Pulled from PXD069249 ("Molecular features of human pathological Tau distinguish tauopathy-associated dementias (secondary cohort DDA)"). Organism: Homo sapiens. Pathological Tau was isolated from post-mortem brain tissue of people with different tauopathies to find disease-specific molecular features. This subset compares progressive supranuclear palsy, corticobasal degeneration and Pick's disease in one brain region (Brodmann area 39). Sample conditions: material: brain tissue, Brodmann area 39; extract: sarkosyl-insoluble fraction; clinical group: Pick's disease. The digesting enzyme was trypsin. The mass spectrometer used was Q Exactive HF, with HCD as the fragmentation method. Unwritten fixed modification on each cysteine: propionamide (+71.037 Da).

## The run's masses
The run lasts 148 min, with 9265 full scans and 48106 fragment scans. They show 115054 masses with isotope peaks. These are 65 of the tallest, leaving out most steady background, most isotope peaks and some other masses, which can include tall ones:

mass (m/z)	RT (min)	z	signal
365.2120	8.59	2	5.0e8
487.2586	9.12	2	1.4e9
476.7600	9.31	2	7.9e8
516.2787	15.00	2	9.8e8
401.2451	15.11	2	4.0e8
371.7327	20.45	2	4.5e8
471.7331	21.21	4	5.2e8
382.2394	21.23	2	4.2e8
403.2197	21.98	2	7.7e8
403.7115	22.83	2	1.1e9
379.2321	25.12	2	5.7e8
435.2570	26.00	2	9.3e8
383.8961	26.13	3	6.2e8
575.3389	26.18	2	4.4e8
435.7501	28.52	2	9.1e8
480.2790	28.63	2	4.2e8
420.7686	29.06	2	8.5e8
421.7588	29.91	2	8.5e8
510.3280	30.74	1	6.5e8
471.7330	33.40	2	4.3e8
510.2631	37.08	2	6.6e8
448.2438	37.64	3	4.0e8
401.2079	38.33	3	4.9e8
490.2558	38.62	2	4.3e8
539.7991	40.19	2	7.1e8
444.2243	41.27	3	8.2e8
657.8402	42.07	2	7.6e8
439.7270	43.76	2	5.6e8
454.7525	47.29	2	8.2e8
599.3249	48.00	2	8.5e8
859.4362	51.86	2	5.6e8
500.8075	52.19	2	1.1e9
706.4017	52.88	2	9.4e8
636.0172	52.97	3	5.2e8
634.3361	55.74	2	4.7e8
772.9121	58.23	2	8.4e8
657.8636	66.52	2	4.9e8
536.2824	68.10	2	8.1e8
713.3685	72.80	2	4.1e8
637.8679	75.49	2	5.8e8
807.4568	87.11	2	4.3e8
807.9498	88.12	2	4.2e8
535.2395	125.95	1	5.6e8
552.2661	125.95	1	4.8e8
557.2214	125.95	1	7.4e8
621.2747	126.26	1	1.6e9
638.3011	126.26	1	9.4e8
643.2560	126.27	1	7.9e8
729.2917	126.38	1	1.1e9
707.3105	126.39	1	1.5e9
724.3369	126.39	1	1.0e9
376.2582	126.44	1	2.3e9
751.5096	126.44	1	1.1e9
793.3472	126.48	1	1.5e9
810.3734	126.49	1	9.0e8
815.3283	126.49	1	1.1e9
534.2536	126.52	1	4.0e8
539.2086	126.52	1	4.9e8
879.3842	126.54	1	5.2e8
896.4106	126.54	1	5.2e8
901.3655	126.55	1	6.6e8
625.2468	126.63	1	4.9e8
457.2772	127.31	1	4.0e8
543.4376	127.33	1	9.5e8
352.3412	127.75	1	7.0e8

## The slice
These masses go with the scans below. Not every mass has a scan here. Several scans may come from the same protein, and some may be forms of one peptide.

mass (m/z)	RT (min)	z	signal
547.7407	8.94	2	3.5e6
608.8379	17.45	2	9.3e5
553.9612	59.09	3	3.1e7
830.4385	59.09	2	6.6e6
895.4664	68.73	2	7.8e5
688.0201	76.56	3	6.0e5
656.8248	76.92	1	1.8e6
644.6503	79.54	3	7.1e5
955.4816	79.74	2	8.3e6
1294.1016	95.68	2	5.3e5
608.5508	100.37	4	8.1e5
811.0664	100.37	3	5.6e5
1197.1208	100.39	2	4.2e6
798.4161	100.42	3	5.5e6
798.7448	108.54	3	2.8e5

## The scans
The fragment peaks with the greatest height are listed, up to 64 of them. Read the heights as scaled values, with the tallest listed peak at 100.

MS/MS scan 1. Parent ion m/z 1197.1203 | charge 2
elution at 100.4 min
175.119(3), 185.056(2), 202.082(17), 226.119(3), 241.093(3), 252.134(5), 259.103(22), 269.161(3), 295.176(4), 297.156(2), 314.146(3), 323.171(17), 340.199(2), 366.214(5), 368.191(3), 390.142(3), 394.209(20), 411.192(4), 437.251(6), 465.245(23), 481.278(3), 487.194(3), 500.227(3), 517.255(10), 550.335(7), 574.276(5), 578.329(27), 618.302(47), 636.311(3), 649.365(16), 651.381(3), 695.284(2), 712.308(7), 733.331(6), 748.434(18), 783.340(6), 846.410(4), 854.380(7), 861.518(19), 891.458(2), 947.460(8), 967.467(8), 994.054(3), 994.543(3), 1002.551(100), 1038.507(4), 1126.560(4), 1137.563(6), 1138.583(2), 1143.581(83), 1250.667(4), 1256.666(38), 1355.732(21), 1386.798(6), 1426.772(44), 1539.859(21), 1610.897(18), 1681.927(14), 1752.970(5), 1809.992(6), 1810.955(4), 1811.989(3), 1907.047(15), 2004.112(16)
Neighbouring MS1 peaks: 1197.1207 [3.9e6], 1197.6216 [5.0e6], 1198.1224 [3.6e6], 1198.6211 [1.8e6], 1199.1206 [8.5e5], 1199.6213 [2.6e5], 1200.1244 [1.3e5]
Peak annotations:
m/z 1002.551: y20++
m/z 1143.581: y10
m/z 618.302: y5
m/z 1426.772: y13
m/z 1256.666: y11
m/z 465.245: PPGAAA internal
m/z 259.103: b3
m/z 1355.732: y12
m/z 1539.859: y14
m/z 394.209: PPGAA internal
m/z 1610.897: y15
m/z 323.171: PPGA internal
m/z 202.082: b2
m/z 2004.112: y20
m/z 1907.047: y19
m/z 1681.927: y16
m/z 517.255: y4
m/z 967.467: b11
m/z 947.460: y8
m/z 854.380: b10
m/z 712.308: b8
m/z 1137.563: b13
m/z 733.331: y6
m/z 783.340: b9
m/z 1809.992: y18
m/z 252.134: PPG internal
m/z 1752.970: y17
m/z 1038.507: b12
m/z 1250.667: b14
m/z 1126.560: y10-NH3
m/z 846.410: y7
m/z 241.093: b3-H2O
m/z 500.227: y4-NH3
m/z 368.191: PGAAA internal
m/z 487.194: b5
m/z 390.142: b4
m/z 175.119: y1
m/z 226.119: PGA internal
m/z 481.278: PGAAAI internal
m/z 297.156: PGAA internal
m/z 185.056: b2-NH3
m/z 695.284: b8-NH3
Best hit: NSGMPPGAAAIAVLPVTLDTPMNR (confident, 99%)
Protein: Dihydropteridine reductase (QDPR, P09417)

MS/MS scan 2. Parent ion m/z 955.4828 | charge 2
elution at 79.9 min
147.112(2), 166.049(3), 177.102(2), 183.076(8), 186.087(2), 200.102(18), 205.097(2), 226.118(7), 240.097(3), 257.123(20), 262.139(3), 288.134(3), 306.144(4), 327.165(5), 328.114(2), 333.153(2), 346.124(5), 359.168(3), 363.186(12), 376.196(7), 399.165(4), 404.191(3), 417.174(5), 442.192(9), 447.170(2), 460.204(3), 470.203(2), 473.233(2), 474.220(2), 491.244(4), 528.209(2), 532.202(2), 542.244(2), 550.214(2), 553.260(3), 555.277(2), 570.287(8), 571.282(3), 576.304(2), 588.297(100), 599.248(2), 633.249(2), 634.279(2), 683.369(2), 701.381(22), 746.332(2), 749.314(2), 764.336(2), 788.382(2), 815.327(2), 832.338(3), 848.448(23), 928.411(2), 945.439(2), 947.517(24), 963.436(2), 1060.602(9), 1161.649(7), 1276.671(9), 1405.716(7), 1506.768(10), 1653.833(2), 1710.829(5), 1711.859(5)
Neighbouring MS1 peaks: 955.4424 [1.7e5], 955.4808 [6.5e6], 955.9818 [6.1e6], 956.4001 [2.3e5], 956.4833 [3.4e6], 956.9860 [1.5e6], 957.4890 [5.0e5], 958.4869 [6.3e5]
Peak annotations:
m/z 588.297: y5
m/z 947.517: y8
m/z 848.448: y7
m/z 701.381: y6
m/z 257.123: b3
m/z 200.102: b2
m/z 363.186: y3
m/z 1506.768: y13
m/z 442.192: PQTD internal
m/z 1276.671: y11
m/z 1060.602: y9
m/z 570.287: y5-H2O
m/z 183.076: b2-NH3
m/z 376.196: a4
m/z 1161.649: y10
m/z 1405.716: y12
m/z 226.118: PQ internal
m/z 327.165: PQT internal
m/z 346.124: TED internal
m/z 306.144: GFT internal
m/z 491.244: y4
m/z 288.134: GFT-H2O internal
m/z 832.338: b8-H2O
m/z 240.097: b3-NH3
m/z 262.139: y2
m/z 404.191: b4
m/z 474.220: y4-NH3
m/z 683.369: y6-H2O
m/z 147.112: y1
m/z 473.233: y4-H2O
m/z 177.102: GF-CO internal
m/z 447.170: TEDT internal
m/z 749.314: b7
m/z 634.279: b6
m/z 1653.833: y14
m/z 328.114: TED-H2O internal
m/z 205.097: GF internal
m/z 186.087: QG internal
m/z 963.436: b9
m/z 333.153: QGF internal
Best hit: AQGFTEDTIVFLPQTDK (confident, 99%)
Protein: Prostaglandin-H2 D-isomerase (PTGDS, P41222)

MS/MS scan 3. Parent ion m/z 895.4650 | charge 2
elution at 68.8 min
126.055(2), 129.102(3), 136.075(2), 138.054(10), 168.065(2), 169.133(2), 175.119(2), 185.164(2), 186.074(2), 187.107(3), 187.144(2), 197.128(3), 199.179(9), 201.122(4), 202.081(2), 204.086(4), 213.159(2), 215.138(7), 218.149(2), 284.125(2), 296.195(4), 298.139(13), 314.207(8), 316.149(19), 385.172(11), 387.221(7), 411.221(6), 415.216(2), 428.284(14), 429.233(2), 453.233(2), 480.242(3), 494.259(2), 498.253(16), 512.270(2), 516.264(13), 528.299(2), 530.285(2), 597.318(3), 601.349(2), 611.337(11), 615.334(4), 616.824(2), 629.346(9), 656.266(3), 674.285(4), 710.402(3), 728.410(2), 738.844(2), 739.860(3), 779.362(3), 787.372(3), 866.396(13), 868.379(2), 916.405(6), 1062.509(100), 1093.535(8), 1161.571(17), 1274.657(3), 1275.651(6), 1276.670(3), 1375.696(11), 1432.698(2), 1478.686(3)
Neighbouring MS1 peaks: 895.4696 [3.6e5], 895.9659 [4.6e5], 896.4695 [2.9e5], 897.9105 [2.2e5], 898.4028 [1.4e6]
Peak annotations:
m/z 1062.509: y9
m/z 316.149: b3
m/z 1161.571: y10
m/z 498.253: b5-H2O
m/z 866.396: y7
m/z 516.264: b5
m/z 298.139: b3-H2O
m/z 1375.696: y12
m/z 611.337: b6-H2O
m/z 629.346: b6
m/z 314.207: VTL internal
m/z 387.221: a4
m/z 215.138: TL internal
m/z 201.122: b2
m/z 296.195: VPV internal
m/z 779.362: y6
m/z 1274.657: y11
m/z 187.107: VS internal
m/z 129.102: y1-H2O
m/z 710.402: b7-H2O
m/z 197.128: VP internal
m/z 728.410: b7
m/z 415.216: b4
m/z 601.349: a6
m/z 213.159: LV internal
m/z 187.144: TL-CO internal
m/z 429.233: DVTL internal
m/z 169.133: VP-CO internal
m/z 185.164: LV-CO internal
Best hit: LSDVTLVPVSCSELEK (confident, 99%)
Protein: Putative hydrolase DDAH2 (DDAH2, O95865)

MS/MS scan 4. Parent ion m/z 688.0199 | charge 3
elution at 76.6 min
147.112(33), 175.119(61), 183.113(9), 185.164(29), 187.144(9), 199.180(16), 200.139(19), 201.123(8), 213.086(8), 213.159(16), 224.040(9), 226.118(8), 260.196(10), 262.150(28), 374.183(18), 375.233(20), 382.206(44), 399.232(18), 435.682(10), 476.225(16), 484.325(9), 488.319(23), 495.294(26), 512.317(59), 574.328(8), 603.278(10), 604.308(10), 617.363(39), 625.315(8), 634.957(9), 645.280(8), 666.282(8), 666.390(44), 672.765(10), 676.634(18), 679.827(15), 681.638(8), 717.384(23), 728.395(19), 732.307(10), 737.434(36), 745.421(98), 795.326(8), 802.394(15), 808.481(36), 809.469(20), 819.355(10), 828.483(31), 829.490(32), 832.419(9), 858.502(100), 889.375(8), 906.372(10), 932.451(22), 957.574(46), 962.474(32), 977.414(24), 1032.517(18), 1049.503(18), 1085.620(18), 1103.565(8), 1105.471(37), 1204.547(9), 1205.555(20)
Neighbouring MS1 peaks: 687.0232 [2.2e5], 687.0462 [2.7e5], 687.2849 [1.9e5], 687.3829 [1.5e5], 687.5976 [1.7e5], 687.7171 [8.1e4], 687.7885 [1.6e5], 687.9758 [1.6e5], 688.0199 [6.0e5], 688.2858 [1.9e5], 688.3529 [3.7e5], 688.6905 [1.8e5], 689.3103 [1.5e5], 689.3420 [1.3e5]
Peak annotations:
m/z 858.502: y7
m/z 745.421: y6
m/z 175.119: y1
m/z 957.574: y8
m/z 617.363: y5
m/z 1105.471: b10
m/z 185.164: VL-CO internal
m/z 262.150: y2
m/z 977.414: b9
m/z 488.319: y4
m/z 375.233: y3
m/z 728.395: y6-NH3
m/z 200.139: b2
m/z 1085.620: y9
m/z 374.183: b3
m/z 213.159: VL internal
m/z 732.307: b6
m/z 819.355: b7
m/z 906.372: b8
m/z 1204.547: b11
m/z 183.113: b2-NH3
m/z 201.123: LS internal
Best hit: KACP(+15.99)CASSAQVLQELLSR (likely, 65%)
Protein: Tenascin-R (TNR, Q92752), if the peptide is right

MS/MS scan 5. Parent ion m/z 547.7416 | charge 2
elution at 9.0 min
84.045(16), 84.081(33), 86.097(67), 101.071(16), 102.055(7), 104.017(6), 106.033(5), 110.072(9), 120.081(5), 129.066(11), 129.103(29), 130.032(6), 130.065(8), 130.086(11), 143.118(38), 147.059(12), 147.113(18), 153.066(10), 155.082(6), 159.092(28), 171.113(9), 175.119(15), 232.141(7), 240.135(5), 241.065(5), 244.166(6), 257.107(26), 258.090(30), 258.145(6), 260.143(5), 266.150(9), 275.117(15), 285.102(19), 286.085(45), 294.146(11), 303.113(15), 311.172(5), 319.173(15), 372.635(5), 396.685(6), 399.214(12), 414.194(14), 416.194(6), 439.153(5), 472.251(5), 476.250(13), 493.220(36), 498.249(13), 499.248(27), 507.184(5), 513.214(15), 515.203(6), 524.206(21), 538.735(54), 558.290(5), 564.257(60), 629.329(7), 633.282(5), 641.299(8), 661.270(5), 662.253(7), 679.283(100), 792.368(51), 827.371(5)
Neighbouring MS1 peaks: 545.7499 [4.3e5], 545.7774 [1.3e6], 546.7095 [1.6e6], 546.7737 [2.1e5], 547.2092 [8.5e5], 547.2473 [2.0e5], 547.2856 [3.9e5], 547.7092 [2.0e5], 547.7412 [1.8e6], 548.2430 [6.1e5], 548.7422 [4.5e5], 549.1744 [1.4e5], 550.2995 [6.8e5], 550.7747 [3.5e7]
Peak annotations:
m/z 679.283: y6
m/z 86.097: imm(L/I)
m/z 564.257: y5
m/z 538.735: precursor-H2O++
m/z 792.368: y7
m/z 286.085: b2-NH3
m/z 493.220: y4
m/z 285.102: b2-H2O
m/z 101.071: a1
m/z 84.045: imm(Q-NH3)
m/z 303.113: b2
m/z 513.214: b4-H2O
m/z 319.173: y3
m/z 175.119: y1
m/z 275.117: a2
m/z 232.141: y2
m/z 662.253: y6-NH3
m/z 396.685: y7++
m/z 416.194: b3
m/z 661.270: y6-H2O
Best hit: QCLN(+0.98)ACSGR (confident, 99%)
Protein: Tenascin-R (TNR, Q92752)

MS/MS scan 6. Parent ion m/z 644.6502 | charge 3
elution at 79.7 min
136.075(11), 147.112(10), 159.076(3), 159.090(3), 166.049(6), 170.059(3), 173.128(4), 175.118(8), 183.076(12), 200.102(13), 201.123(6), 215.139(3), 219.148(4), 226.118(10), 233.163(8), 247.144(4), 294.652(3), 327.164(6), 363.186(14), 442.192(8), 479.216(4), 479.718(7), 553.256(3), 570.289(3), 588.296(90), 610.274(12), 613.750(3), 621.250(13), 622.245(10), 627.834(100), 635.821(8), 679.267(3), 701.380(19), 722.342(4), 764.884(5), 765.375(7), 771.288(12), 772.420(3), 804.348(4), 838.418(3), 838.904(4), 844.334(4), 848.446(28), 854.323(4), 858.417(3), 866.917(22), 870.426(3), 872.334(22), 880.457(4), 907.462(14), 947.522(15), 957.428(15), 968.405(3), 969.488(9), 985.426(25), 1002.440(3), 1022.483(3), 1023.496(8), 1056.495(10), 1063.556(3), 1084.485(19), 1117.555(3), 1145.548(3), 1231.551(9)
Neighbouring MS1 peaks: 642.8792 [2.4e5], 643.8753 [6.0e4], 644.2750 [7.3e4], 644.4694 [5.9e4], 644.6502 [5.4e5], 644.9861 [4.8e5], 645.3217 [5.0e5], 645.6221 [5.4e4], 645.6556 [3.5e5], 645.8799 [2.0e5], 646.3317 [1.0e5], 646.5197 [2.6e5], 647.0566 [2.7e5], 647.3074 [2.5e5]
Against scan 2, this peptide measures about 21.98 Da heavier. Shared peaks include scan 2's b2, y1, y3, y5, y6, y7 and y8. Moved by the same mass: that scan's b7 to 771.288, b9 to 985.426.
Peak annotations:
m/z 588.296: y5
m/z 848.446: y7
m/z 985.426: b9
m/z 872.334: b8
m/z 866.917: y15++
m/z 1084.485: b10
m/z 701.380: y6
m/z 947.522: y8
m/z 957.428: a9
m/z 363.186: y3
m/z 200.102: b2
m/z 771.288: b7
m/z 183.076: b2-NH3
m/z 147.112: y1
m/z 226.118: PQ internal
m/z 1056.495: a10
m/z 1231.551: b11
m/z 442.192: PQTD internal
m/z 327.164: PQT internal
m/z 764.884: y13++
m/z 219.148: VF-CO internal
m/z 854.323: b8-H2O
m/z 247.144: VF internal
m/z 294.652: y5++
m/z 858.417: y15-NH3++
m/z 838.418: y14++
m/z 968.405: b9-NH3
m/z 570.289: y5-H2O
m/z 215.139: TI internal
Best hit: AQGFTEDTIVFLPQTDK, carrying a sodium ion in place of a proton (+21.982 Da) at an undetermined site (probable, 90%)
Protein: Prostaglandin-H2 D-isomerase (PTGDS, P41222)

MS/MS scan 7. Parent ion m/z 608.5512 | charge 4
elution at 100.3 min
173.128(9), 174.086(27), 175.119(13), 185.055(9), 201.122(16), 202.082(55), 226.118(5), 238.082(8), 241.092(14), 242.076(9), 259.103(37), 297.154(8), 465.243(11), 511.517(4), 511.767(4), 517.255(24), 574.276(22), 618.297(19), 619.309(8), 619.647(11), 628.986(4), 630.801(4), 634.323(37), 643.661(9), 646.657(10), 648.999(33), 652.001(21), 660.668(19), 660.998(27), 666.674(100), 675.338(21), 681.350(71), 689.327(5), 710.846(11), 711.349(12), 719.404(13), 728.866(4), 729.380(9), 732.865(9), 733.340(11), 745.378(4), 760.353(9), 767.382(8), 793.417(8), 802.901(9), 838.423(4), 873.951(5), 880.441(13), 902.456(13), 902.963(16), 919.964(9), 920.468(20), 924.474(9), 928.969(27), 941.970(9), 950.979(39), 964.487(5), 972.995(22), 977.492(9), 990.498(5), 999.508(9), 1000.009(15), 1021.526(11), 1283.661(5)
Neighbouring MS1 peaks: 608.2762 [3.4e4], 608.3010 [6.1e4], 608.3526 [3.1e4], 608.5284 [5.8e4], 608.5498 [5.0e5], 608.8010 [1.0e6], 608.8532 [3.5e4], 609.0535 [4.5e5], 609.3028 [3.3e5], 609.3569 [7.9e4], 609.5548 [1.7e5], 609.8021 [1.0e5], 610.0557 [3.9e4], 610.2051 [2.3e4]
Peak annotations:
m/z 202.082: b2
m/z 259.103: b3
m/z 174.086: a2
m/z 517.255: y4
m/z 972.995: y19++
m/z 618.297: y5
m/z 241.092: b3-H2O
m/z 175.119: y1
m/z 465.243: PPGAAA internal
m/z 1021.526: y20++
m/z 185.055: b2-NH3
m/z 242.076: b3-NH3
m/z 924.474: y18++
m/z 732.865: y13++
m/z 297.154: PGAA internal
m/z 226.118: PGA internal
m/z 964.487: y19-NH3++
Best hit: NSGMPPGAAAIAVLPVTLDTPMNR plus a calcium ion in place of two protons (+37.947 Da), site not determined (possible, 40%)
Protein: Dihydropteridine reductase (QDPR, P09417), if the peptide is right

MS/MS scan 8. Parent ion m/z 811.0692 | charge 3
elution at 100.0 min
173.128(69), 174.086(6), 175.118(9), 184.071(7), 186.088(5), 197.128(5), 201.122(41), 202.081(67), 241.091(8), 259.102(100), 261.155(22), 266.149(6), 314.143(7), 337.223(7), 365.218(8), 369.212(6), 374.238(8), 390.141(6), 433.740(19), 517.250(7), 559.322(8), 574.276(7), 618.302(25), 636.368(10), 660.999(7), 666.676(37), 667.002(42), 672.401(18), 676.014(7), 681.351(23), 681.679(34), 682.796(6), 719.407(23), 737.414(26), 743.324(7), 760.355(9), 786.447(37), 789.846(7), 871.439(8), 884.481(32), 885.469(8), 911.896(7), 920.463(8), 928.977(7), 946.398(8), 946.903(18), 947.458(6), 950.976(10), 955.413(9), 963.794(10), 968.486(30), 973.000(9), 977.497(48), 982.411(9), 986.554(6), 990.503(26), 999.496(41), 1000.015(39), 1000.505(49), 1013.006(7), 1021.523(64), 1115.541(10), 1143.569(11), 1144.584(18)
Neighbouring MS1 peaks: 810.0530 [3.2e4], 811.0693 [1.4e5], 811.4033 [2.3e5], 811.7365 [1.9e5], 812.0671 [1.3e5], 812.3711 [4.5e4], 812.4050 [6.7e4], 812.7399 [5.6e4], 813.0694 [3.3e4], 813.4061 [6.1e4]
Peak annotations: no assignments
Best hit: none found

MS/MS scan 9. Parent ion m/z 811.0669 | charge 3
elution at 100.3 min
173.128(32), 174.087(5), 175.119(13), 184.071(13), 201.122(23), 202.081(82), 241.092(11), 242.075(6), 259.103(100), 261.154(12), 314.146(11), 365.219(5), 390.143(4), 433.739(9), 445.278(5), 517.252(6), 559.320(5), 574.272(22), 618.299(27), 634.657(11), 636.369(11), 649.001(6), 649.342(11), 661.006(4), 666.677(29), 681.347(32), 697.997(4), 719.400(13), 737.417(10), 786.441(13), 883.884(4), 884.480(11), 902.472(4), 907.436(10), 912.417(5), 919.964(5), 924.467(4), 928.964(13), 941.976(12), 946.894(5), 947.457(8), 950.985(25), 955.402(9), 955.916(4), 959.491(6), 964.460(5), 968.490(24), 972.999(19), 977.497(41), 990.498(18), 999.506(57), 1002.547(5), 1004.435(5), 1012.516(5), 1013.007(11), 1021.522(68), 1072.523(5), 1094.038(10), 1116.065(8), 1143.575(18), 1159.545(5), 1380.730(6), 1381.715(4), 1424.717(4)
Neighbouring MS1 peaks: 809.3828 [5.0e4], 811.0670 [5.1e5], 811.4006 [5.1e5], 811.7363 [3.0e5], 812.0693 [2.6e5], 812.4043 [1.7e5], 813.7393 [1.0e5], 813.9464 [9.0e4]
Peak annotations: no assignments
Best hit: no peptide assigned

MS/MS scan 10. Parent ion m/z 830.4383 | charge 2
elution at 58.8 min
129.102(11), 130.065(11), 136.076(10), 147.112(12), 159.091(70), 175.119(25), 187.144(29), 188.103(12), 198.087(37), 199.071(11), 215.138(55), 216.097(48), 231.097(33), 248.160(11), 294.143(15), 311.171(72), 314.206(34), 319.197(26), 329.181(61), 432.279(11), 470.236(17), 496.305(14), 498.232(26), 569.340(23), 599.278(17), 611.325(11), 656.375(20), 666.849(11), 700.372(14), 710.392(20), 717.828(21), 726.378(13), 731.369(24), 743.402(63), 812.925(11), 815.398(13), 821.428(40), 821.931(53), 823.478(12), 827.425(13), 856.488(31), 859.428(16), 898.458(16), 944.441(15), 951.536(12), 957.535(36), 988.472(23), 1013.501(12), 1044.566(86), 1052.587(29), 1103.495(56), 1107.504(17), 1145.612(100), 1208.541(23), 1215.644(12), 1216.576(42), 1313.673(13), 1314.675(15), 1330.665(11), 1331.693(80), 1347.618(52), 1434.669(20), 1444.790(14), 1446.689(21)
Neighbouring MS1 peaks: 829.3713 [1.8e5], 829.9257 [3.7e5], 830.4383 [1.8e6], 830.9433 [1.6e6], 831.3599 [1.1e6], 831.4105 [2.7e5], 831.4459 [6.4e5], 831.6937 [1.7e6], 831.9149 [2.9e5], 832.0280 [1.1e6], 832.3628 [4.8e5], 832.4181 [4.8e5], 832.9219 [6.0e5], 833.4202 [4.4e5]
Peak annotations:
m/z 1145.612: y11
m/z 1044.566: y10
m/z 1331.693: y12
m/z 311.171: b3-H2O
m/z 159.091: imm(W)
m/z 743.402: y7
m/z 329.181: b3
m/z 215.138: TI internal
m/z 821.931: precursor-H2O++ isotope
m/z 216.097: b2
m/z 821.428: precursor-H2O++
m/z 198.087: b2-H2O
m/z 957.535: y9
m/z 856.488: y8
m/z 187.144: TI-CO internal
m/z 498.232: b4-NH3
m/z 319.197: y3
m/z 569.340: y5
m/z 656.375: y6
m/z 599.278: b5-NH3
m/z 1314.675: y12-NH3
m/z 1313.673: y12-H2O
m/z 726.378: y7-NH3
m/z 188.103: a2
m/z 147.112: y1
m/z 432.279: y4
m/z 129.102: y1-H2O
m/z 248.160: y2
m/z 199.071: b2-NH3
Best hit: QSIWTSTISSHLATK (confident, 99%)
Protein: Dihydropteridine reductase (QDPR, P09417)

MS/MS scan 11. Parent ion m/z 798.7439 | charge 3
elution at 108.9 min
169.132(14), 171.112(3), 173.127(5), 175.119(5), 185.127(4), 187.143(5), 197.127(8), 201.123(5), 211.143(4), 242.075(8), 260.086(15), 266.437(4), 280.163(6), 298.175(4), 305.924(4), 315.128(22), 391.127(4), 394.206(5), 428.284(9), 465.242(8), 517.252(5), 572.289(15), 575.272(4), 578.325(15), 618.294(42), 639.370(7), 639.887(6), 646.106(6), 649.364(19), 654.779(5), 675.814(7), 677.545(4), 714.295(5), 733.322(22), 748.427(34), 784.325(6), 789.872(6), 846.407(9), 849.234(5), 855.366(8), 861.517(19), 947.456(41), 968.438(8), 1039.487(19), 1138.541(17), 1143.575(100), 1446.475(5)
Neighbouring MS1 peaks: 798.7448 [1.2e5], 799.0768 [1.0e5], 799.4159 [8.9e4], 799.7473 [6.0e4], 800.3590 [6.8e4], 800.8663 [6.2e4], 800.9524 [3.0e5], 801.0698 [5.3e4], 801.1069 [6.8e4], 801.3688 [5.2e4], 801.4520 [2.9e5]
Relative to scan 1, the neutral mass is about 0.98 Da heavier. Shared peaks include that scan's y1, y4, y5, y6, y7, y8 and y10. Shifted by that mass: that scan's b3 to 260.086, b4 to 391.127, b9 to 784.325, b10 to 855.366, b11 to 968.438.
Peak annotations:
m/z 1143.575: y10
m/z 618.294: y5
m/z 947.456: y8
m/z 733.322: y6
m/z 1039.487: b12
m/z 1138.541: b13
m/z 260.086: b3
m/z 572.289: y10++
m/z 169.132: PV-CO internal
m/z 846.407: y7
m/z 197.127: PV internal
m/z 465.242: PPGAAA internal
m/z 968.438: b11
m/z 855.366: b10
m/z 242.075: b3-H2O
m/z 280.163: PVT-H2O internal
m/z 784.325: b9
m/z 175.119: y1
m/z 517.252: y4
m/z 201.123: VT internal
m/z 394.206: PPGAA internal
m/z 173.127: VT-CO internal
m/z 185.127: AI internal
m/z 211.143: LP internal
m/z 298.175: PVT internal
m/z 391.127: b4
m/z 171.112: AV internal
Best hit: N(+0.98)SGMPPGAAAIAVLPVTLDTPMNR (confident, 98%)
Protein: Dihydropteridine reductase (QDPR, P09417)

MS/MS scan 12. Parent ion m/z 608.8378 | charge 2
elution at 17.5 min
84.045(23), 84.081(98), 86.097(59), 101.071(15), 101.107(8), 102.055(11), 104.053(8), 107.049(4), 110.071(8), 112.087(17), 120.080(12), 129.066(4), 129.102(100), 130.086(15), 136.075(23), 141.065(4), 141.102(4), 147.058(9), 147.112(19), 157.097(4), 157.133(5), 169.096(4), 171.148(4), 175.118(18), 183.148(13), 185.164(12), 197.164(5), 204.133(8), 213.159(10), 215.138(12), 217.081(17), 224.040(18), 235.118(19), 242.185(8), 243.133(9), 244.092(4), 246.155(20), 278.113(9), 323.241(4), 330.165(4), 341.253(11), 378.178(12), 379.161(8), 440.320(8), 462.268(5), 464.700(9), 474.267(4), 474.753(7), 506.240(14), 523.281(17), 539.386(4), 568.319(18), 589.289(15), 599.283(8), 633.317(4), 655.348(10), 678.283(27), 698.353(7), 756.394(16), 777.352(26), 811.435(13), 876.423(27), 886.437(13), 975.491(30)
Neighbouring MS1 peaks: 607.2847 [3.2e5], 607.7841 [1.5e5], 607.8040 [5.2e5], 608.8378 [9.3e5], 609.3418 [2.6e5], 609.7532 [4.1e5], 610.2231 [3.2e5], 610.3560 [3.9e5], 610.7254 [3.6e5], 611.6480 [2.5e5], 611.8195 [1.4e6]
Peak annotations:
m/z 129.102: y1-H2O
m/z 84.081: imm(K-NH3)
m/z 86.097: imm(L/I)
m/z 975.491: y10
m/z 876.423: y9
m/z 678.283: y7
m/z 777.352: y8
m/z 147.112: y1
m/z 130.086: y1-NH3
m/z 506.240: y5
m/z 378.178: y3
m/z 341.253: b3
m/z 204.133: y2
m/z 242.185: b2
m/z 440.320: b4
m/z 101.107: a1
m/z 539.386: b5
m/z 323.241: b3-H2O
m/z 244.092: DGA internal
Best hit: KLVVVGDGACGK (confident, 99%)
Protein: Rho-related GTP-binding protein RhoB (RHOB, P62745)
Further peaks fit a co-eluting peptide: TDLETSPGAAPR (2+), giving y1 175.118, b2 217.081, b3 330.165, y6 568.319, y7 655.348, y8 756.394

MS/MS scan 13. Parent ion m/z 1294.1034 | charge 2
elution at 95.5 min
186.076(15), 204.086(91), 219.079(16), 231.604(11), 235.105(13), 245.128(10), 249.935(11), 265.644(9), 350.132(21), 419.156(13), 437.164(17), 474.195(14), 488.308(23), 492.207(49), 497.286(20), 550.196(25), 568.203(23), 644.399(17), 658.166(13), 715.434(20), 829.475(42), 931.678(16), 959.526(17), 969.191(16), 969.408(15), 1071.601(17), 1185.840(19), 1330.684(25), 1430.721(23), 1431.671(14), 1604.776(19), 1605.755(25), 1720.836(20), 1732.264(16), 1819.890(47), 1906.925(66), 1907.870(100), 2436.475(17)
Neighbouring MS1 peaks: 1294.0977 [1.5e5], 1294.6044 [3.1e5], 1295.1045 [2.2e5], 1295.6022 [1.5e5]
Peak annotations:
m/z 1906.925: y17
m/z 1819.890: y16
m/z 829.475: y8
m/z 550.196: b5-H2O
m/z 568.203: b5
m/z 488.308: y4
m/z 1430.721: y13
m/z 350.132: b3
m/z 715.434: y7
m/z 1604.776: y14
m/z 1071.601: y10
m/z 644.399: y6
m/z 437.164: b4
m/z 219.079: SM internal
m/z 235.105: b2
m/z 419.156: b4-H2O
Best hit: SFDSMISTNCTEELENAGVEVLK (confident, 99%)
Protein: Glutathione reductase, mitochondrial (GSR, P00390)

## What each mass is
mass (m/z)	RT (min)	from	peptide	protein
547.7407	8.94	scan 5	QCLN(+0.98)ACSGR	TNR
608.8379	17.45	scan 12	KLVVVGDGACGK	RHOB
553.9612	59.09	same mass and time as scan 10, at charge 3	QSIWTSTISSHLATK	QDPR
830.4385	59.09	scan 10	QSIWTSTISSHLATK	QDPR
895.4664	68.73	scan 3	LSDVTLVPVSCSELEK	DDAH2
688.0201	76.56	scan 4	KACP(+15.99)CASSAQVLQELLSR (uncertain)	TNR, if the peptide is right
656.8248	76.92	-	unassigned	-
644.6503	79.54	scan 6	AQGFTEDTIVFLPQTDK plus a sodium ion in place of a proton (+21.982 Da), site not determined	PTGDS
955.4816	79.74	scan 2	AQGFTEDTIVFLPQTDK	PTGDS
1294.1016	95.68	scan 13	SFDSMISTNCTEELENAGVEVLK	GSR
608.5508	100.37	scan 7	NSGMPPGAAAIAVLPVTLDTPMNR and a calcium ion in place of two protons (+37.947 Da), position not fixed by the fragments (only a guess)	QDPR, if the peptide is right
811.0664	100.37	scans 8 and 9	unassigned	-
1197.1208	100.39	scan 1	NSGMPPGAAAIAVLPVTLDTPMNR	QDPR
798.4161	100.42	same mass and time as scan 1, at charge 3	NSGMPPGAAAIAVLPVTLDTPMNR	QDPR
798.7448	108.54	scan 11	N(+0.98)SGMPPGAAAIAVLPVTLDTPMNR	QDPR

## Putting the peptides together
- Scans 1, 10 and 11: 2 peptides of Dihydropteridine reductase (QDPR, P09417). These scans cover residues 110-124 and 168-191 of its 244 residues. Scan 7 may belong here too.